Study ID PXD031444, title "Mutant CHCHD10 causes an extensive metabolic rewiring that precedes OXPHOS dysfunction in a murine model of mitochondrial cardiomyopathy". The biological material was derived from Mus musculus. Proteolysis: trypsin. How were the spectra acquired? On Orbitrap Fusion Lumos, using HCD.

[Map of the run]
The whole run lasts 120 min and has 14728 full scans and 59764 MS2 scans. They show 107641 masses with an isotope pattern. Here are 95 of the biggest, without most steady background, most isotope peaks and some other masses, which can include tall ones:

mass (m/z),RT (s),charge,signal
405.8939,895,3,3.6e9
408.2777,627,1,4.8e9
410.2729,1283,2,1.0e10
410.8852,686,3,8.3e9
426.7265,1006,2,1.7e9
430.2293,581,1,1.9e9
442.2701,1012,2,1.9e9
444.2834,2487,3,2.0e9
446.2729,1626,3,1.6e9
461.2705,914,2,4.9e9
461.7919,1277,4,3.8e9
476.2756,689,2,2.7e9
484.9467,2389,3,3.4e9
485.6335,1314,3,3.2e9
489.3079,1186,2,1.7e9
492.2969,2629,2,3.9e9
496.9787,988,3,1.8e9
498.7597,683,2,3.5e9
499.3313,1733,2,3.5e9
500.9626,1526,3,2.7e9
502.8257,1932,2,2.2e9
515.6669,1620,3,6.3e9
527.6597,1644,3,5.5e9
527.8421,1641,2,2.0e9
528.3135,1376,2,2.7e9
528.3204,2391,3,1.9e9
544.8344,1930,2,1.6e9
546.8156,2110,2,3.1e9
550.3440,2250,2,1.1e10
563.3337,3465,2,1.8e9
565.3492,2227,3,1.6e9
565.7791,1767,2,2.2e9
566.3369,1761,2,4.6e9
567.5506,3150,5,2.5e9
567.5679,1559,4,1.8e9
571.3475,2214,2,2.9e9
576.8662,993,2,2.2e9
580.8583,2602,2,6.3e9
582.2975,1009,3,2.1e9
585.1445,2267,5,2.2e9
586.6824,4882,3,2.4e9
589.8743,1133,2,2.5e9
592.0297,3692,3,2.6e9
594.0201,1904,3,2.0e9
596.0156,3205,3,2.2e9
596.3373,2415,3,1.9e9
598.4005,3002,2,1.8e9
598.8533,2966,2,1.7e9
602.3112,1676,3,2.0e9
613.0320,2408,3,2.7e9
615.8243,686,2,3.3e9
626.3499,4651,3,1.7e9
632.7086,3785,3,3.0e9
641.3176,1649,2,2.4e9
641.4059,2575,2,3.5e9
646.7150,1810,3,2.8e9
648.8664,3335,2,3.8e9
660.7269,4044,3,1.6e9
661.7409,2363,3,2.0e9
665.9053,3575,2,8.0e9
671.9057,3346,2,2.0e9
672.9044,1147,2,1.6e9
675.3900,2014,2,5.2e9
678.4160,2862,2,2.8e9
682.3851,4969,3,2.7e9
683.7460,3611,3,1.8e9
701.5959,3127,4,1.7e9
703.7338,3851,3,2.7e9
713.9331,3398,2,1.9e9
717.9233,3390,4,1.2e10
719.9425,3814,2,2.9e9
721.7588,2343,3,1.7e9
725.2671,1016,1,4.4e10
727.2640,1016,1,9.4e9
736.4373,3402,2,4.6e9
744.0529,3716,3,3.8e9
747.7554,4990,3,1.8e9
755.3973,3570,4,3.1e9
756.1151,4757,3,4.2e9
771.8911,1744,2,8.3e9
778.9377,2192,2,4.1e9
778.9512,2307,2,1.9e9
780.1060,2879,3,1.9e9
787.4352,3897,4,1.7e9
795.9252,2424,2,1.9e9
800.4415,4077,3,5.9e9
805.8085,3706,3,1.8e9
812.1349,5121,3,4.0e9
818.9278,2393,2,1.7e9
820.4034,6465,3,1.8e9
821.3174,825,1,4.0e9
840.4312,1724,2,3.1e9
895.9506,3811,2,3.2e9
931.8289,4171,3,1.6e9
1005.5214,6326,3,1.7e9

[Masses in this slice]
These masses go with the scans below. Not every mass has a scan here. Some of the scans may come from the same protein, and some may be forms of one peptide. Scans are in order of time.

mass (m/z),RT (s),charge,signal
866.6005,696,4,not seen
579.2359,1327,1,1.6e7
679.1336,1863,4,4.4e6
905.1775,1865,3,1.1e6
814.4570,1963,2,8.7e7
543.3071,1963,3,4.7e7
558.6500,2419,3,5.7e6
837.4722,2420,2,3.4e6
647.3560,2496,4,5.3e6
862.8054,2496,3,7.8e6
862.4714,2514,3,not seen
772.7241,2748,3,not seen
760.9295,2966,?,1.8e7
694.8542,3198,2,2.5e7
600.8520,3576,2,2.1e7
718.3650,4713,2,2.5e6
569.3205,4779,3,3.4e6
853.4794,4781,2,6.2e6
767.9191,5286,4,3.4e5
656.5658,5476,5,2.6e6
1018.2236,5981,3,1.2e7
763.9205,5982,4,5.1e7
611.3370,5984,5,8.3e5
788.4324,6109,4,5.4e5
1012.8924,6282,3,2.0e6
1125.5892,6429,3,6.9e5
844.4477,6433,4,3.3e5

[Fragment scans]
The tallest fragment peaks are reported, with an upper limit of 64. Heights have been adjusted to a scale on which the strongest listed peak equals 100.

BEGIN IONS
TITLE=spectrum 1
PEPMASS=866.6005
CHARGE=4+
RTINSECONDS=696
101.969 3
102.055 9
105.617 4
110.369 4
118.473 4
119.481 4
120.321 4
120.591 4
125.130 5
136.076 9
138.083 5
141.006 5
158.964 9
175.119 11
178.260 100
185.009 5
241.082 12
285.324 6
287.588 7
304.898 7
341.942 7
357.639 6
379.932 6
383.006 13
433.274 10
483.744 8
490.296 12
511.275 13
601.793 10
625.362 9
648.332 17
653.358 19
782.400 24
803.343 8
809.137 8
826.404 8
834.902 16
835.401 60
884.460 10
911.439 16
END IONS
Interpretation: (+304.21)-QGYEEEEDDDDDDGDDDSTEHVHQAHR with an M+1 precursor (90%)
From: Histidine rich calcium binding protein (Hrc, G5E8J6)
Ions assigned:
- b4, 782.40
- b3, 653.36
- y5, 648.33
- b5, 911.44
- y4, 511.28
- b2, 490.30
- y1, 175.12
- y7, 884.46
- b1, 433.27
- a3, 625.36
- Y immonium, 136.08
- E immonium, 102.06

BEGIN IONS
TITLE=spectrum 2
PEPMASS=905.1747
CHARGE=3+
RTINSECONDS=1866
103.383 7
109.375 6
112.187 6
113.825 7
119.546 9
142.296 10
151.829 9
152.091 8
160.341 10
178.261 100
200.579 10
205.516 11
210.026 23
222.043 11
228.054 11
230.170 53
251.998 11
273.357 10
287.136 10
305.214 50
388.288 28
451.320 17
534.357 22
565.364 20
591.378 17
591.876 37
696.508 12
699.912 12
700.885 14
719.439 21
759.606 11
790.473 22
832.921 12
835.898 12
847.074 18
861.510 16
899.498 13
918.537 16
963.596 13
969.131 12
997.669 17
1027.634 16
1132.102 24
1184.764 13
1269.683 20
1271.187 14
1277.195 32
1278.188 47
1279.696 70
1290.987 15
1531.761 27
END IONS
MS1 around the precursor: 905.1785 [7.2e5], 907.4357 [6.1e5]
Interpretation: K(+304.21)TGQAAGFSYTDANK(+304.21)NK(+304.21) (99%)
From: Cytochrome c, somatic (Cycs, P62897)
Ions assigned:
- cleaved tag, 305.21
- y5^2+, 591.88
- b12, 1531.76
- b16^2+, 1132.10
- b5, 790.47
- b2, 534.36
- b4, 719.44
- y2, 565.36
- y1, 451.32
- y3, 997.67
- b3, 591.38
- b6, 861.51
- b7, 918.54
- p-NH3^3+, 899.50
- y7^2+, 699.91
- internal TGQ, 287.14

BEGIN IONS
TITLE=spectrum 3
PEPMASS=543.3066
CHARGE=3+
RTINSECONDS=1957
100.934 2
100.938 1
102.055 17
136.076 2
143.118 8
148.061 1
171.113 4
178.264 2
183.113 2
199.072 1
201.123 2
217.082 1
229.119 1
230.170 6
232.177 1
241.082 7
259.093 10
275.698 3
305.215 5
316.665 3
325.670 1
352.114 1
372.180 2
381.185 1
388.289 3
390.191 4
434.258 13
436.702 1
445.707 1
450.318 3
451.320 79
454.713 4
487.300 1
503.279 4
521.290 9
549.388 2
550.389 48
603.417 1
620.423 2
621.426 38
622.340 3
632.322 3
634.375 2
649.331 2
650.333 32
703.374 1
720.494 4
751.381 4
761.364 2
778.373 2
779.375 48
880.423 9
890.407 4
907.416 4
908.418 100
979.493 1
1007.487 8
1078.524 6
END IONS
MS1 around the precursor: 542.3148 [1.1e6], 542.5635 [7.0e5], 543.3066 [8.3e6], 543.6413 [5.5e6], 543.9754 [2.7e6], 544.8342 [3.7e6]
Interpretation: (+304.21)-ESEEEVAVK(+304.21) (99%)
From: Histidine rich calcium binding protein (Hrc, G5E8J6)
Ions assigned:
- b5, 908.42
- y1, 451.32
- b4, 779.38
- y2, 550.39
- y3, 621.43
- b3, 650.33
- E immonium, 102.06
- b1, 434.26
- internal EE, 259.09
- a5, 880.42
- b2, 521.29
- b6, 1007.49
- internal VA-CO, 143.12
- internal EE-H2O, 241.08
- b7, 1078.52
- cleaved tag, 305.22
- internal VA, 171.11
- y4, 720.49
- a4, 751.38
- b2-H2O, 503.28
- b5-H2O, 890.41
- a3, 622.34
- y2^2+, 275.70
- b3-H2O, 632.32
- b4-H2O, 761.36
- internal EV-CO, 201.12
- a6, 979.49
- internal SE, 217.08
- internal SE-H2O, 199.07
- internal EV, 229.12
- y3-H2O, 603.42

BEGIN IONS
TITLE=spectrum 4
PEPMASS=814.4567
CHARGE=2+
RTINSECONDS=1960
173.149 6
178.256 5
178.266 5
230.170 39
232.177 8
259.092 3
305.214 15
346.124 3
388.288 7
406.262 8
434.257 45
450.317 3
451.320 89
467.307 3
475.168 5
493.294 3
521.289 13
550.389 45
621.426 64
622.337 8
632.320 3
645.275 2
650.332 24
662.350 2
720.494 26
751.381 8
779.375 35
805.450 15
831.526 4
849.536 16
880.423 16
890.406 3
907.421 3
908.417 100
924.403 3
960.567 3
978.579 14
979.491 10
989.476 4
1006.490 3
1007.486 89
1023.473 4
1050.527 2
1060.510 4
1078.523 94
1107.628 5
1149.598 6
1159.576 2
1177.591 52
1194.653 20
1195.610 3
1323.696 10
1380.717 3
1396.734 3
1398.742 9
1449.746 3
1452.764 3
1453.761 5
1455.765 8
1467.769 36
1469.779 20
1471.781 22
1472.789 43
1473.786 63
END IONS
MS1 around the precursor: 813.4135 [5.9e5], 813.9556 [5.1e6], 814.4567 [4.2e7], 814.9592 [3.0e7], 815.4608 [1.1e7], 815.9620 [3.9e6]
The same neutral mass as scan 3, in a different charge state and at about the same time. Shared peaks include that scan's b4, b5, b6, b7, y1, y2, y3 and y4.
Interpretation: (+304.21)-ESEEEVAVK(+304.21) (99%)
From: Histidine rich calcium binding protein (Hrc, G5E8J6)
Ions assigned:
- b5, 908.42
- b7, 1078.52
- b6, 1007.49
- y1, 451.32
- y3, 621.43
- b8, 1177.59
- b1, 434.26
- y2, 550.39
- b4, 779.38
- y4, 720.49
- b3, 650.33
- y8, 1194.65
- y5, 849.54
- a5, 880.42
- cleaved tag, 305.21
- p-H2O^2+, 805.45
- y6, 978.58
- b2, 521.29
- a6, 979.49
- a1, 406.26
- a4, 751.38
- a3, 622.34
- a8, 1149.60
- internal SEEE, 475.17
- y7, 1107.63
- b6-H2O, 989.48
- y5-H2O, 831.53
- b7-H2O, 1060.51
- internal SEE, 346.12
- internal EE, 259.09
- b5-H2O, 890.41
- a2, 493.29
- b3-H2O, 632.32
- y6-H2O, 960.57
- a7, 1050.53
- b8-H2O, 1159.58

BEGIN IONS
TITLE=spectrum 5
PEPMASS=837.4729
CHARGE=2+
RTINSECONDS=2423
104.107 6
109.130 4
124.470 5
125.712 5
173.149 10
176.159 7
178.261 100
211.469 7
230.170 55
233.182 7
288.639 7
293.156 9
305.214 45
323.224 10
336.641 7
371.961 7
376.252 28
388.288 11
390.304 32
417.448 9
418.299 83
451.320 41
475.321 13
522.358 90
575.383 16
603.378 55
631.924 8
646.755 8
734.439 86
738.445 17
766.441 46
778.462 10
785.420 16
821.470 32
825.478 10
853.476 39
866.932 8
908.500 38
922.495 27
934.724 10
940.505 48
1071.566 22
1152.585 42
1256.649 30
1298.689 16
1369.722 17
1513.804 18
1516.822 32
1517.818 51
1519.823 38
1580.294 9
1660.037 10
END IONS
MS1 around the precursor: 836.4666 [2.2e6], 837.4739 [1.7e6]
Interpretation: (+304.21)-LGQYSSPDAK(+304.21) (99%)
From: Complement C4-B (C4b, P01029) (or a close relative)
Ions assigned:
- y2, 522.36
- y4, 734.44
- b1, 418.30
- b3, 603.38
- b6, 940.51
- b4, 766.44
- cleaved tag, 305.21
- b8, 1152.59
- y1, 451.32
- b5, 853.48
- y6, 908.50
- y5, 821.47
- a1, 390.30
- y9, 1256.65
- b6-H2O, 922.50
- y7, 1071.57
- a4, 738.45
- a3, 575.38
- b2, 475.32
- a5, 825.48

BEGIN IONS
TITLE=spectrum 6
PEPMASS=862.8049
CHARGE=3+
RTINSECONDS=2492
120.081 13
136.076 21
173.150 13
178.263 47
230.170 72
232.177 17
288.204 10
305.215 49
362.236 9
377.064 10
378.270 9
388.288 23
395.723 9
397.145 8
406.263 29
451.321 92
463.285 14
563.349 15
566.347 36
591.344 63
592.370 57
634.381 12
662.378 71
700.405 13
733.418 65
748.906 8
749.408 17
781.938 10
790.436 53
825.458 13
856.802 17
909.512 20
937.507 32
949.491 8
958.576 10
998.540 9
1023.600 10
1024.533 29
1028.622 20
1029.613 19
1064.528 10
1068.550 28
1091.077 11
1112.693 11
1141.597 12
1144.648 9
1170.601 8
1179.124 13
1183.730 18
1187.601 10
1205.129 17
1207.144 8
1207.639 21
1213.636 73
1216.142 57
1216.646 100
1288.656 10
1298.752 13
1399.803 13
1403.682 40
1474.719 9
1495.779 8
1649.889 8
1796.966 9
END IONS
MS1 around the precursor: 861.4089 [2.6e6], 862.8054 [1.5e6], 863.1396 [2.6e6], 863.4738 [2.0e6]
Interpretation: (+304.21)-TGQAAGFSYTDANK(+304.21)N(+0.98)K(+304.21) (99%)
From: Cytochrome c, somatic (Cycs, P62897)
Ions assigned:
- y1, 451.32
- b4, 662.38
- b5, 733.42
- b3, 591.34
- y5^2+, 592.37
- b6, 790.44
- cleaved tag, 305.22
- b11, 1403.68
- y2, 566.35
- b7, 937.51
- b1, 406.26
- b8, 1024.53
- b15^2+, 1068.55
- Y immonium, 136.08
- a7, 909.51
- y5, 1183.73
- p-H2O^3+, 856.80
- a3, 563.35
- b2, 463.29
- F immonium, 120.08
- y7, 1399.80
- y6, 1298.75
- y7^2+, 700.41
- y9^2+, 825.46
- a4, 634.38
- y4, 1112.69
- y15^2+, 1091.08
- y8^2+, 781.94
- b10, 1288.66
- b9, 1187.60
- y13^2+, 998.54
- b12, 1474.72
- a1, 378.27
- y10, 1796.97
- y9, 1649.89

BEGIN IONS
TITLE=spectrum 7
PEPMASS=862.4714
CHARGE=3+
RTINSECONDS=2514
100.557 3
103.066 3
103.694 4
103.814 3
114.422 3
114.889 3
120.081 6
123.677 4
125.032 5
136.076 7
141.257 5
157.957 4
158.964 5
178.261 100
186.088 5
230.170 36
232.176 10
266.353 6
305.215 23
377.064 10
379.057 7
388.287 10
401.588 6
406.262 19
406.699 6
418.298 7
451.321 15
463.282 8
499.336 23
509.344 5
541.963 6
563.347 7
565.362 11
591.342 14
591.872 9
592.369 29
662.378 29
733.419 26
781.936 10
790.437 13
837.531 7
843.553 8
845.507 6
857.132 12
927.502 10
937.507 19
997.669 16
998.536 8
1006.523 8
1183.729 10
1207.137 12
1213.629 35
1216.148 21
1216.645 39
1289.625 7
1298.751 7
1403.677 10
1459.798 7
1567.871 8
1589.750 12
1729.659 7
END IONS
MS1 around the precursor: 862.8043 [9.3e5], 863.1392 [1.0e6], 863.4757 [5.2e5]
Relative to scan 6, this peptide measures about 1.00 Da lighter. Shared peaks include that scan's b2, b3, b4, b5, b6, b7, b11 and y1. Shifted by that mass, divided by the ion's charge: scan 6's y5^2+ to 591.87.
Interpretation: (+304.21)-TGQAAGFSYTDANK(+304.21)NK(+304.21) (90%)
From: Cytochrome c, somatic (Cycs, P62897)
Ions assigned:
- b4, 662.38
- b5, 733.42
- cleaved tag, 305.22
- y3^2+, 499.34
- b1, 406.26
- b7, 937.51
- y3, 997.67
- y1, 451.32
- b3, 591.34
- b6, 790.44
- y2, 565.36
- b11, 1403.68
- y5^2+, 591.87
- b2, 463.28
- b8-H2O, 1006.52
- Y immonium, 136.08
- a3, 563.35
- F immonium, 120.08

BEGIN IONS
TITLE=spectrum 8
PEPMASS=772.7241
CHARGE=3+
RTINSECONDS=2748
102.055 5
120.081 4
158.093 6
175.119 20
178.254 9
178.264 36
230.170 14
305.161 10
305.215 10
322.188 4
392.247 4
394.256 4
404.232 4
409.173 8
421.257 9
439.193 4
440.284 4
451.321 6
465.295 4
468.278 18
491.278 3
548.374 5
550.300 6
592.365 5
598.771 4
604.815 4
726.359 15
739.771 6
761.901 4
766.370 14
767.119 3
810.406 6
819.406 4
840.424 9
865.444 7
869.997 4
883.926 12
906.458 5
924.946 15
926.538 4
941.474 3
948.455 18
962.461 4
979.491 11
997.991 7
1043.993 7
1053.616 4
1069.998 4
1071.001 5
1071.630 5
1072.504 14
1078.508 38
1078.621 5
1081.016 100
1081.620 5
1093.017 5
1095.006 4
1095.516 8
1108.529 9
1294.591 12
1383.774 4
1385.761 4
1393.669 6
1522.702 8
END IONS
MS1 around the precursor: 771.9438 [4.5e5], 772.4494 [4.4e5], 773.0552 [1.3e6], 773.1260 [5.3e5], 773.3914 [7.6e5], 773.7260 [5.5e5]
Interpretation: (+304.21)-YP(+15.99)GREVGEENVSEEVFR (70%); alternatively anything else (30%)
From: Histidine rich calcium binding protein (Hrc, G5E8J6), if the peptide is right
Ions assigned:
- y1, 175.12
- b14^2+, 948.46
- b1, 468.28
- b10^2+, 726.36
- y16^2+, 924.95
- y6, 766.37
- y11, 1294.59
- b13^2+, 883.93
- y8, 979.49
- y2-NH3, 305.16
- cleaved tag, 305.22
- y9, 1108.53
- y3, 421.26
- y13, 1522.70
- y7, 865.44
- b15^2+, 997.99
- b12-H2O^2+, 810.41
- y4, 550.30
- y12, 1393.67
- y1-NH3, 158.09
- b5-NH3, 906.46
- E immonium, 102.06
- F immonium, 120.08
- y2, 322.19
- a1, 440.28
- y8-NH3, 962.46
- y3-NH3, 404.23
- b8^2+, 604.82
- b12^2+, 819.41

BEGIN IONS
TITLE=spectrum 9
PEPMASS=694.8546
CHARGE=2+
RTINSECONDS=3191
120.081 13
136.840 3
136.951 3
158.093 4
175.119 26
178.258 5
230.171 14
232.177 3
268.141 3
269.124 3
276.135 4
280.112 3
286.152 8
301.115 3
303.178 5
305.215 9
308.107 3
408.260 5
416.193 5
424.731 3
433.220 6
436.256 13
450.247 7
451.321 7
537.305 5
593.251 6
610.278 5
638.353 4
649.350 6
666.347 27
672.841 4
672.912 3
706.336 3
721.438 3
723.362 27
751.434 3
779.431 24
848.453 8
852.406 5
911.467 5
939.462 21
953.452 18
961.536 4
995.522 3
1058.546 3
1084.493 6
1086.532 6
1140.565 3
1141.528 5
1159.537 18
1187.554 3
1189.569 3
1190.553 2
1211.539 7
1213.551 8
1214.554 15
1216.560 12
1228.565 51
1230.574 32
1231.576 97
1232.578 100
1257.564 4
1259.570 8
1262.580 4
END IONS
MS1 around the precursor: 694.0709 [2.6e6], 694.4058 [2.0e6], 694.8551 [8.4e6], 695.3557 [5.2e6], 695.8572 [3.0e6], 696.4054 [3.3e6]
Interpretation: (+304.21)-MTELC(+57.02)FQR (99%)
From: Mitochondrial import inner membrane translocase subunit Tim10 B (Timm10b, Q9WV96)
Ions assigned:
- y5, 723.36
- b3, 666.35
- y1, 175.12
- b4, 779.43
- b5, 939.46
- y7, 953.45
- b1, 436.26
- F immonium, 120.08
- cleaved tag, 305.22
- y2-NH3, 286.15
- y3, 450.25
- b6, 1086.53
- y3-NH3, 433.22
- y4-NH3, 593.25
- b2, 537.31
- y4, 610.28
- a5, 911.47
- y6, 852.41
- y2, 303.18
- a1, 408.26
- y1-NH3, 158.09
- a3, 638.35
- a4, 751.43
- y5-NH3, 706.34

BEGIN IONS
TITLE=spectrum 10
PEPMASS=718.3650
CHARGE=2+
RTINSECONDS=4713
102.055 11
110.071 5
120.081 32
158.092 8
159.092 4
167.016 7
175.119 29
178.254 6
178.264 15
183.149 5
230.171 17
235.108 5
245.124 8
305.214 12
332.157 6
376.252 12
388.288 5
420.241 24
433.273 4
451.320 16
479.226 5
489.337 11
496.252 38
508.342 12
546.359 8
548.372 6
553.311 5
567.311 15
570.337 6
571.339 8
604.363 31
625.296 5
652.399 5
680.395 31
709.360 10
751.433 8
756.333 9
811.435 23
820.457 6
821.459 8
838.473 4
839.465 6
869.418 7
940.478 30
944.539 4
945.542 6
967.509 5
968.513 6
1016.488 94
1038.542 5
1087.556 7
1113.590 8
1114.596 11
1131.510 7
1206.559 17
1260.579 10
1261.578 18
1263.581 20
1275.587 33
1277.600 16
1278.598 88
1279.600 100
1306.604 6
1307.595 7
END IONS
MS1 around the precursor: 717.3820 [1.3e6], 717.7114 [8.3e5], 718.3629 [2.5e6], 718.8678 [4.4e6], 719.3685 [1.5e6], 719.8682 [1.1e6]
Interpretation: (+304.21)-DFLMEFSSR (99%)
From: Complement C4-B (C4b, P01029) (or a close relative)
Ions assigned:
- y8, 1016.49
- y4, 496.25
- F immonium, 120.08
- b3, 680.40
- b5, 940.48
- y1, 175.12
- b1, 420.24
- b4, 811.44
- b2, 567.31
- cleaved tag, 305.21
- E immonium, 102.06
- p-H2O^2+, 709.36
- y6, 756.33
- y1-NH3, 158.09
- y2-NH3, 245.12
- y7, 869.42
- b6, 1087.56
- y3-NH3, 332.16
- y4-NH3, 479.23
- y5, 625.30
- a3, 652.40

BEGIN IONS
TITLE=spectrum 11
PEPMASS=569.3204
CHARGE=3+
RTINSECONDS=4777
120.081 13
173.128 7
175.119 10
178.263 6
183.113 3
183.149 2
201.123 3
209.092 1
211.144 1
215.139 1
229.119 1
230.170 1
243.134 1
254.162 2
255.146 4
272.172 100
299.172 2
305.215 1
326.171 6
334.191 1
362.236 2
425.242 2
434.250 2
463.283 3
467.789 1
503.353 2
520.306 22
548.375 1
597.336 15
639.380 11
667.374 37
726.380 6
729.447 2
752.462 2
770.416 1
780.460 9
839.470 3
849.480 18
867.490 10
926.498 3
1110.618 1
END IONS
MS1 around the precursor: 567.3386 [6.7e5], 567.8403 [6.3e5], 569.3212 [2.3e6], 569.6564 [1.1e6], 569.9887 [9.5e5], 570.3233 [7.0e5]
Interpretation: (+304.21)-GTGFLSIEPLDPR (99%)
From: Complement C4-B (C4b, P01029) (or a close relative)
Ions assigned:
- y2, 272.17
- b4, 667.37
- b3, 520.31
- b6-H2O, 849.48
- y5, 597.34
- F immonium, 120.08
- a4, 639.38
- b6, 867.49
- y1, 175.12
- b5, 780.46
- internal LS-CO, 173.13
- y6, 726.38
- internal PLD, 326.17
- y2-NH3, 255.15
- internal LS, 201.12
- y8, 926.50
- internal LS-H2O, 183.11
- b2, 463.28
- y7, 839.47
- y2-H2O, 254.16
- a5, 752.46
- b1, 362.24
- internal PL-CO, 183.15
- y5^2+, 299.17
- internal IE, 243.13
- internal IE-CO, 215.14
- internal PL, 211.14
- cleaved tag, 305.22
- internal LD, 229.12

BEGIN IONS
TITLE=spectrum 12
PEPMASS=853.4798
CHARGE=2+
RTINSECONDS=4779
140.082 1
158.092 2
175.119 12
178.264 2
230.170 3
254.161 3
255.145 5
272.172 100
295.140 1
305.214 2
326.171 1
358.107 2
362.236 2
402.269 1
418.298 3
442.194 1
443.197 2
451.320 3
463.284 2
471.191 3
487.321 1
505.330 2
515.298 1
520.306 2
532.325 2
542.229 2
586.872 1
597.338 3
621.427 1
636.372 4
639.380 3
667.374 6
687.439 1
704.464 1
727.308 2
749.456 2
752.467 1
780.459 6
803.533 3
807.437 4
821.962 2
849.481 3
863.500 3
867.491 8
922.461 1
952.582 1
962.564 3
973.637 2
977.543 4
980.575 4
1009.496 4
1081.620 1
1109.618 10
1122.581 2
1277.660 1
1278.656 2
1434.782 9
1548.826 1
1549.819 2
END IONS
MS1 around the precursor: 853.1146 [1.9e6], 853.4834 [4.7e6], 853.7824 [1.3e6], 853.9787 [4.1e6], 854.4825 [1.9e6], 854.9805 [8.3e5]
Same neutral mass as scan 11, in a different charge state and at about the same time. Shared peaks include that scan's b2, b3, b4, b5, b6, y1, y2 and y5.
Interpretation: (+304.21)-GTGFLSIEPLDPR (99%)
From: Complement C4-B (C4b, P01029) (or a close relative)
Ions assigned:
- y2, 272.17
- y1, 175.12
- b8, 1109.62
- b11, 1434.78
- b6, 867.49
- b5, 780.46
- b4, 667.37
- y2-NH3, 255.15
- b7, 980.58
- b7-H2O, 962.56
- b6-H2O, 849.48
- y5, 597.34
- y2-H2O, 254.16
- a4, 639.38
- b2, 463.28
- b3, 520.31
- cleaved tag, 305.21
- b1, 362.24
- y1-NH3, 158.09
- a5, 752.47
- a7, 952.58
- a8, 1081.62
- internal PLD, 326.17

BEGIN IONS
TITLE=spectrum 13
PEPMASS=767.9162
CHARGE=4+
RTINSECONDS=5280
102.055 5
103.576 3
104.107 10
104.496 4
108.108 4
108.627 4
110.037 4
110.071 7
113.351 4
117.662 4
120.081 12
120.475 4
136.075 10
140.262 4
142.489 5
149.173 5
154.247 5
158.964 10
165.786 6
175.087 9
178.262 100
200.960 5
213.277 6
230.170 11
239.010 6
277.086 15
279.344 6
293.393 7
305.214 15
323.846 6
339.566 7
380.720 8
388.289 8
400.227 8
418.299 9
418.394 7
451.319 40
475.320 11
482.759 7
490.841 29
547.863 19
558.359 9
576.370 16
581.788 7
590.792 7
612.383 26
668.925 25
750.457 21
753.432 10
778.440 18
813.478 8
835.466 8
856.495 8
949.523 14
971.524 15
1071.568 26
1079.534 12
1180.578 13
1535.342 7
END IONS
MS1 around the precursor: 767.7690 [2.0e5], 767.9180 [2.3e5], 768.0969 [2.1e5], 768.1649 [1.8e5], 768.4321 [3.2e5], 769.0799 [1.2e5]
Interpretation: (+304.21)-GITW(+15.99)GEDTLM(+15.99)EYLENPK(+304.21)K(+304.21) (90%)
From: Cytochrome c, somatic (Cycs, P62897)
Ions assigned:
- y1, 451.32
- y3^2+, 490.84
- y5^2+, 612.38
- y6^2+, 668.93
- y7^2+, 750.46
- y4^2+, 547.86
- b4, 778.44
- b3, 576.37
- cleaved tag, 305.21
- b8, 1180.58
- b7, 1079.53
- b2, 475.32
- Y immonium, 136.08
- b3-H2O, 558.36
- b5, 835.47
- E immonium, 102.06

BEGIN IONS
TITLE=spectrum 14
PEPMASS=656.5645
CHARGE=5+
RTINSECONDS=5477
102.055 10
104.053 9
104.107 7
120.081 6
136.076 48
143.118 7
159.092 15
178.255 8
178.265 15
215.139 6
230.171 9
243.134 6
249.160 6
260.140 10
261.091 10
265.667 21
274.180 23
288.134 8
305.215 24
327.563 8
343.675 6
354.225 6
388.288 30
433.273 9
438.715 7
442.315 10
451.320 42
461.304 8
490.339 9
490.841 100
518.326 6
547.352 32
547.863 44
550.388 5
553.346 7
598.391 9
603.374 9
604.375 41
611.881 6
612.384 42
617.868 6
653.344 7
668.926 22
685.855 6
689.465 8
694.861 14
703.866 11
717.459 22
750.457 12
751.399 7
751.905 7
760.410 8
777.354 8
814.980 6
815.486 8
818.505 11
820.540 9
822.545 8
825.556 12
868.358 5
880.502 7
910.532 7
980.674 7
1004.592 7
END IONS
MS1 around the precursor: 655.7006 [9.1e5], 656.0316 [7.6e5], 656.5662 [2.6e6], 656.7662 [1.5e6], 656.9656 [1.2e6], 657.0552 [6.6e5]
Relative to scan 13, the neutral mass is about 210.15 Da heavier. Recurring here: scan 13's y1, y3^2+, y4^2+, y5^2+, y6^2+ and y7^2+.
Interpretation: NK(+304.21)GITWGEDTLMEYLENPK(+304.21)K(+304.21) (99%)
From: Cytochrome c, somatic (Cycs, P62897)
Ions assigned:
- y3^2+, 490.84
- Y immonium, 136.08
- y4^2+, 547.86
- y1, 451.32
- y5^2+, 612.38
- b3, 604.38
- b2, 547.35
- cleaved tag, 305.22
- b2^2+, 274.18
- y6^2+, 668.93
- b4, 717.46
- b2-NH3^2+, 265.67
- W immonium, 159.09
- b10-H2O^2+, 694.86
- y7^2+, 750.46
- b5, 818.51
- b10^2+, 703.87
- E immonium, 102.06
- internal ME, 261.09
- internal TW-CO, 260.14
- y2^2+, 442.32
- M immonium, 104.05
- y5-H2O^2+, 603.37
- a4, 689.47
- b11^2+, 760.41
- y3^3+, 327.56
- internal TW, 288.13
- y8^2+ isotope, 815.49
- b6, 1004.59
- b11-H2O^2+ isotope, 751.91
- b9^2+, 653.34
- y9^2+, 880.50
- y3, 980.67
- b11-H2O^2+, 751.40
- internal LE, 243.13
- y8^2+, 814.98
- internal IT, 215.14

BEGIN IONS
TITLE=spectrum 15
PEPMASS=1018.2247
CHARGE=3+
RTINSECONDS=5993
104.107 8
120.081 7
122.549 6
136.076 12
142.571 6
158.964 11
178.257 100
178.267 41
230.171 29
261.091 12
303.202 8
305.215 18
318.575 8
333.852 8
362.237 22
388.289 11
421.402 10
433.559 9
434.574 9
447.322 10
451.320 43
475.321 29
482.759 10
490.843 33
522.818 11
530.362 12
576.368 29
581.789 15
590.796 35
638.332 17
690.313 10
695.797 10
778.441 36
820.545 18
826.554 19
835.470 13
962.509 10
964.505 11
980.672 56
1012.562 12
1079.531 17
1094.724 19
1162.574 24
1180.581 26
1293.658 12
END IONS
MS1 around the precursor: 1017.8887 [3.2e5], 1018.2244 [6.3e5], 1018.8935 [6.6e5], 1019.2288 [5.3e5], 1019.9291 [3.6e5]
Against scan 13, this peptide measures about 15.98 Da lighter. Recurring here: scan 13's b2, b3, b4, b5, b7, b8, y1 and y3^2+.
Interpretation: (+304.21)-GITW(+15.99)GEDTLMEYLENPK(+304.21)K(+304.21) (90%)
From: Cytochrome c, somatic (Cycs, P62897)
Ions assigned:
- y3, 980.67
- y1, 451.32
- b4, 778.44
- y3^2+, 490.84
- b2, 475.32
- b3, 576.37
- b8, 1180.58
- b8-H2O, 1162.57
- b1, 362.24
- y4, 1094.72
- cleaved tag, 305.22
- b7, 1079.53
- b5, 835.47
- b9, 1293.66
- internal PK(+304.21), 530.36
- internal ME, 261.09
- Y immonium, 136.08
- b6, 964.51
- a2, 447.32

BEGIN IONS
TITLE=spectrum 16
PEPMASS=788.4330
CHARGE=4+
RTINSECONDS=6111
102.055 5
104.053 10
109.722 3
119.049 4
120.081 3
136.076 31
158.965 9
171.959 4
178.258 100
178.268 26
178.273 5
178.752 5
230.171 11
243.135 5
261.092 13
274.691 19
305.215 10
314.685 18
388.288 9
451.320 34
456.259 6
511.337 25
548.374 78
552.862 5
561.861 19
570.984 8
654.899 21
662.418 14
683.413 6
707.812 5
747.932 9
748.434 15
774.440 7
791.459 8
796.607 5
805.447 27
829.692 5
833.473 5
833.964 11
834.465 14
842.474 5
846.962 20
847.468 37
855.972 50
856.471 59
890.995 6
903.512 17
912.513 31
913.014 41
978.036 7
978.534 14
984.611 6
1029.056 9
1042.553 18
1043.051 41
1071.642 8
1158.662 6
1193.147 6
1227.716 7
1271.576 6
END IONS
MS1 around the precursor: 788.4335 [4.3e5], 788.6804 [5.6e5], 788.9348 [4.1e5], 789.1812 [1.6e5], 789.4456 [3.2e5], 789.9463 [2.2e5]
Interpretation: (+304.21)-NK(+304.21)GITWGEDTLMEYLENPK(+304.21) (99%)
From: Cytochrome c, somatic (Cycs, P62897)
Ions assigned:
- y2, 548.37
- b10^2+ isotope, 856.47
- b10^2+, 855.97
- b13^2+ isotope, 1043.05
- b11^2+ isotope, 913.01
- b10-H2O^2+ isotope, 847.47
- y1, 451.32
- Y immonium, 136.08
- b11^2+, 912.51
- b9^2+, 805.45
- b4^2+, 511.34
- b6^2+, 654.90
- b10-H2O^2+, 846.96
- b5^2+, 561.86
- y2^2+, 274.69
- b13^2+, 1042.55
- b11-H2O^2+, 903.51
- b8^2+ isotope, 748.43
- b12^2+ isotope, 978.53
- y3, 662.42
- internal ME, 261.09
- cleaved tag, 305.22
- M immonium, 104.05
- b8^2+, 747.93
- y4, 791.46
- b12^2+, 978.04
- y4-NH3, 774.44
- b7^2+, 683.41
- internal LE, 243.14
- E immonium, 102.06

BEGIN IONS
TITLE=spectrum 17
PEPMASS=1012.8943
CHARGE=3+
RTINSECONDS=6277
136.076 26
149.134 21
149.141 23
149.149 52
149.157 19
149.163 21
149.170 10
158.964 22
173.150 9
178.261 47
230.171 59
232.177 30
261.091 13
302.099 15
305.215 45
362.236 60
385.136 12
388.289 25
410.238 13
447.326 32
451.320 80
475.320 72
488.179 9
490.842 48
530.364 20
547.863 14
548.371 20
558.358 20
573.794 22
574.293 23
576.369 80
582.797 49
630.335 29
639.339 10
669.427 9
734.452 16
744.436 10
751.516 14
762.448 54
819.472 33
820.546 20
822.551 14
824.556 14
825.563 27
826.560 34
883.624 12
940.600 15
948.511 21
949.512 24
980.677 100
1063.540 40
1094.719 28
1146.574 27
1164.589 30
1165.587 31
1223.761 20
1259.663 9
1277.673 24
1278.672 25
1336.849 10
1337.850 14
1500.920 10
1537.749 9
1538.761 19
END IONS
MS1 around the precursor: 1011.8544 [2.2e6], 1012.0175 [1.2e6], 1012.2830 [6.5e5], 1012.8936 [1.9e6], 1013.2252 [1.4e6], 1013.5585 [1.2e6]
Against scan 15, this peptide measures about 15.99 Da lighter. The peaks in common include scan 15's b1, b2, b3, y1, y3, y3^2+ and y4. Shifted by that mass: that scan's b4 to 762.45, b5 to 819.47, b6 to 948.51, b7 to 1063.54, b8 to 1164.59.
Interpretation: (+304.21)-GITWGEDTLMEYLENPK(+304.21)K(+304.21) (99%)
From: Cytochrome c, somatic (Cycs, P62897)
Ions assigned:
- y3, 980.68
- y1, 451.32
- b3, 576.37
- b2, 475.32
- b1, 362.24
- b4, 762.45
- y3^2+, 490.84
- cleaved tag, 305.22
- b7, 1063.54
- b5, 819.47
- a2, 447.33
- b8 isotope, 1165.59
- b8, 1164.59
- y4, 1094.72
- b8-H2O, 1146.57
- Y immonium, 136.08
- b9 isotope, 1278.67
- b9, 1277.67
- b6 isotope, 949.51
- b6, 948.51
- a3, 548.37
- b3-H2O, 558.36
- internal PK(+304.21), 530.36
- y5, 1223.76
- a4, 734.45
- internal GED, 302.10
- y6 isotope, 1337.85
- y4^2+, 547.86
- internal ME, 261.09
- y2, 883.62
- b4-H2O, 744.44
- y6, 1336.85
- internal WGED, 488.18
- b9-H2O, 1259.66
- b11, 1537.75

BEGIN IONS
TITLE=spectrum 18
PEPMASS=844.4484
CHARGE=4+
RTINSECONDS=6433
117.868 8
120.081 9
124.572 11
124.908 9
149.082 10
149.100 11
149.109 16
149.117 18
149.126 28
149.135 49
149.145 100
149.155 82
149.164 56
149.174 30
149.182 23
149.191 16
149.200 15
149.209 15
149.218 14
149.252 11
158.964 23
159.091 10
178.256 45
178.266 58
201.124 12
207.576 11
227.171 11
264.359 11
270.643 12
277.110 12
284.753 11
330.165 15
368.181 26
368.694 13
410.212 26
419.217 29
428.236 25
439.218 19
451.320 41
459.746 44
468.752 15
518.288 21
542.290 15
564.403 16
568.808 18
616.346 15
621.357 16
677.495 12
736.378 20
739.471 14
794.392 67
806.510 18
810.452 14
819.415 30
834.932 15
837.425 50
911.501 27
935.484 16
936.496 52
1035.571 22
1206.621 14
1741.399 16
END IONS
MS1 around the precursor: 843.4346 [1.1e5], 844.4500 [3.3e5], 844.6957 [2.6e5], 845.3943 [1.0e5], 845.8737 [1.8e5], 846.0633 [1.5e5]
Interpretation: (+304.21)-STQDTVVTLDALSAYWIASHTTEEK(+304.21) (90%)
From: Complement C4-B (C4b, P01029) (or a close relative)
Ions assigned:
- b6, 936.50
- b5, 837.43
- y1, 451.32
- b5-H2O, 819.42
- y5, 911.50
- b7, 1035.57
- b4, 736.38
- b3, 621.36
- internal TLD, 330.17
- y11^2+, 834.93
- y8, 1206.62
- y4, 810.45
- W immonium, 159.09

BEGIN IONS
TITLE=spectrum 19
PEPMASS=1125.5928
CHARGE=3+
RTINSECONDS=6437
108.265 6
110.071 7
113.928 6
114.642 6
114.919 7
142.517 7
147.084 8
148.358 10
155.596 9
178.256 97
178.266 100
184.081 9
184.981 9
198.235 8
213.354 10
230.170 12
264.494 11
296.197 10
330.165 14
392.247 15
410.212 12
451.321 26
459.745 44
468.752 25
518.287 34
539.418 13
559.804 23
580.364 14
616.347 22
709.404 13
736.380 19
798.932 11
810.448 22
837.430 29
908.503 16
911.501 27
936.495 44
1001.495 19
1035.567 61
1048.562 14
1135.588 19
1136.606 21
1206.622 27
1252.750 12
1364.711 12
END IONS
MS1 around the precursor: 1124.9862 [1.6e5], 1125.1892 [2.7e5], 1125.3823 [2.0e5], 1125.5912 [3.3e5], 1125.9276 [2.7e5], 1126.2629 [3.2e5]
The same neutral mass as scan 18, in a different charge state and at about the same time. The peaks in common include that scan's b4, b5, b6, b7, y1, y4, y5 and y8.
Interpretation: (+304.21)-STQDTVVTLDALSAYWIASHTTEEK(+304.21) (99%)
From: Complement C4-B (C4b, P01029) (or a close relative)
Ions assigned:
- b7, 1035.57
- b6, 936.50
- b5, 837.43
- y8, 1206.62
- y5, 911.50
- y1, 451.32
- y4, 810.45
- b8, 1136.61
- y7, 1135.59
- b4, 736.38
- a6, 908.50
- b1, 392.25
- y6, 1048.56
- internal TLD, 330.17
- y2, 580.36
- y3, 709.40
- b10, 1364.71
- H immonium, 110.07

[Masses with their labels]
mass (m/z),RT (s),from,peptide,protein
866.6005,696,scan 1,(+304.21)-QGYEEEEDDDDDDGDDDSTEHVHQAHR with an M+1 precursor,Hrc
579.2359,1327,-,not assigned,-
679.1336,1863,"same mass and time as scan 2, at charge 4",K(+304.21)TGQAAGFSYTDANK(+304.21)NK(+304.21),Cycs
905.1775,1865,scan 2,K(+304.21)TGQAAGFSYTDANK(+304.21)NK(+304.21),Cycs
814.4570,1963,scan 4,(+304.21)-ESEEEVAVK(+304.21),Hrc
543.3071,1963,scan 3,(+304.21)-ESEEEVAVK(+304.21),Hrc
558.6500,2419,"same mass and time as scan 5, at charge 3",(+304.21)-LGQYSSPDAK(+304.21),C4b (or a close relative)
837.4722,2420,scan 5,(+304.21)-LGQYSSPDAK(+304.21),C4b (or a close relative)
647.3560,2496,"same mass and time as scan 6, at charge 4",(+304.21)-TGQAAGFSYTDANK(+304.21)N(+0.98)K(+304.21),Cycs
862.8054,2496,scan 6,(+304.21)-TGQAAGFSYTDANK(+304.21)N(+0.98)K(+304.21),Cycs
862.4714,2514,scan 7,(+304.21)-TGQAAGFSYTDANK(+304.21)NK(+304.21),Cycs
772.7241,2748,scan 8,(+304.21)-YP(+15.99)GREVGEENVSEEVFR (uncertain),"Hrc, if the peptide is right"
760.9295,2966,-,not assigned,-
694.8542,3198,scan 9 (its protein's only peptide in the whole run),(+304.21)-MTELC(+57.02)FQR,Timm10b (rests on one peptide)
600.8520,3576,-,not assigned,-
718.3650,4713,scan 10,(+304.21)-DFLMEFSSR,C4b (or a close relative)
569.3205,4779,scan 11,(+304.21)-GTGFLSIEPLDPR,C4b (or a close relative)
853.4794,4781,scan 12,(+304.21)-GTGFLSIEPLDPR,C4b (or a close relative)
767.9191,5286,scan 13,(+304.21)-GITW(+15.99)GEDTLM(+15.99)EYLENPK(+304.21)K(+304.21),Cycs
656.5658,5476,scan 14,NK(+304.21)GITWGEDTLMEYLENPK(+304.21)K(+304.21),Cycs
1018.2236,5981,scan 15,(+304.21)-GITW(+15.99)GEDTLMEYLENPK(+304.21)K(+304.21),Cycs
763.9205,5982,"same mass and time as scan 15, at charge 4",(+304.21)-GITW(+15.99)GEDTLMEYLENPK(+304.21)K(+304.21),Cycs
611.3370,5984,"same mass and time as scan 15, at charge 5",(+304.21)-GITW(+15.99)GEDTLMEYLENPK(+304.21)K(+304.21),Cycs
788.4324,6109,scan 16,(+304.21)-NK(+304.21)GITWGEDTLMEYLENPK(+304.21),Cycs
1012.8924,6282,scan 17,(+304.21)-GITWGEDTLMEYLENPK(+304.21)K(+304.21),Cycs
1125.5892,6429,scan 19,(+304.21)-STQDTVVTLDALSAYWIASHTTEEK(+304.21),C4b (or a close relative)
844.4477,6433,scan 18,(+304.21)-STQDTVVTLDALSAYWIASHTTEEK(+304.21),C4b (or a close relative)

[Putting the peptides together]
- Scans 1, 3 and 4: 2 peptides of Histidine rich calcium binding protein (Hrc, G5E8J6). These scans cover residues 337-363 and 420-428 of its 738 residues. Scan 8 may belong here too.
- Scans 2, 6, 7, 13, 14, 15, 16 and 17: 5 peptides of Cytochrome c, somatic (Cycs, P62897). These scans cover residues 40-74 of its 105 residues.
- Scans 5, 10, 11, 12, 18 and 19: 4 peptides of Complement C4-B (C4b, P01029). These scans cover residues 466-478, 689-698, 1297-1321 and 1726-1734 of its 1738 residues. Each could also come from a close relative.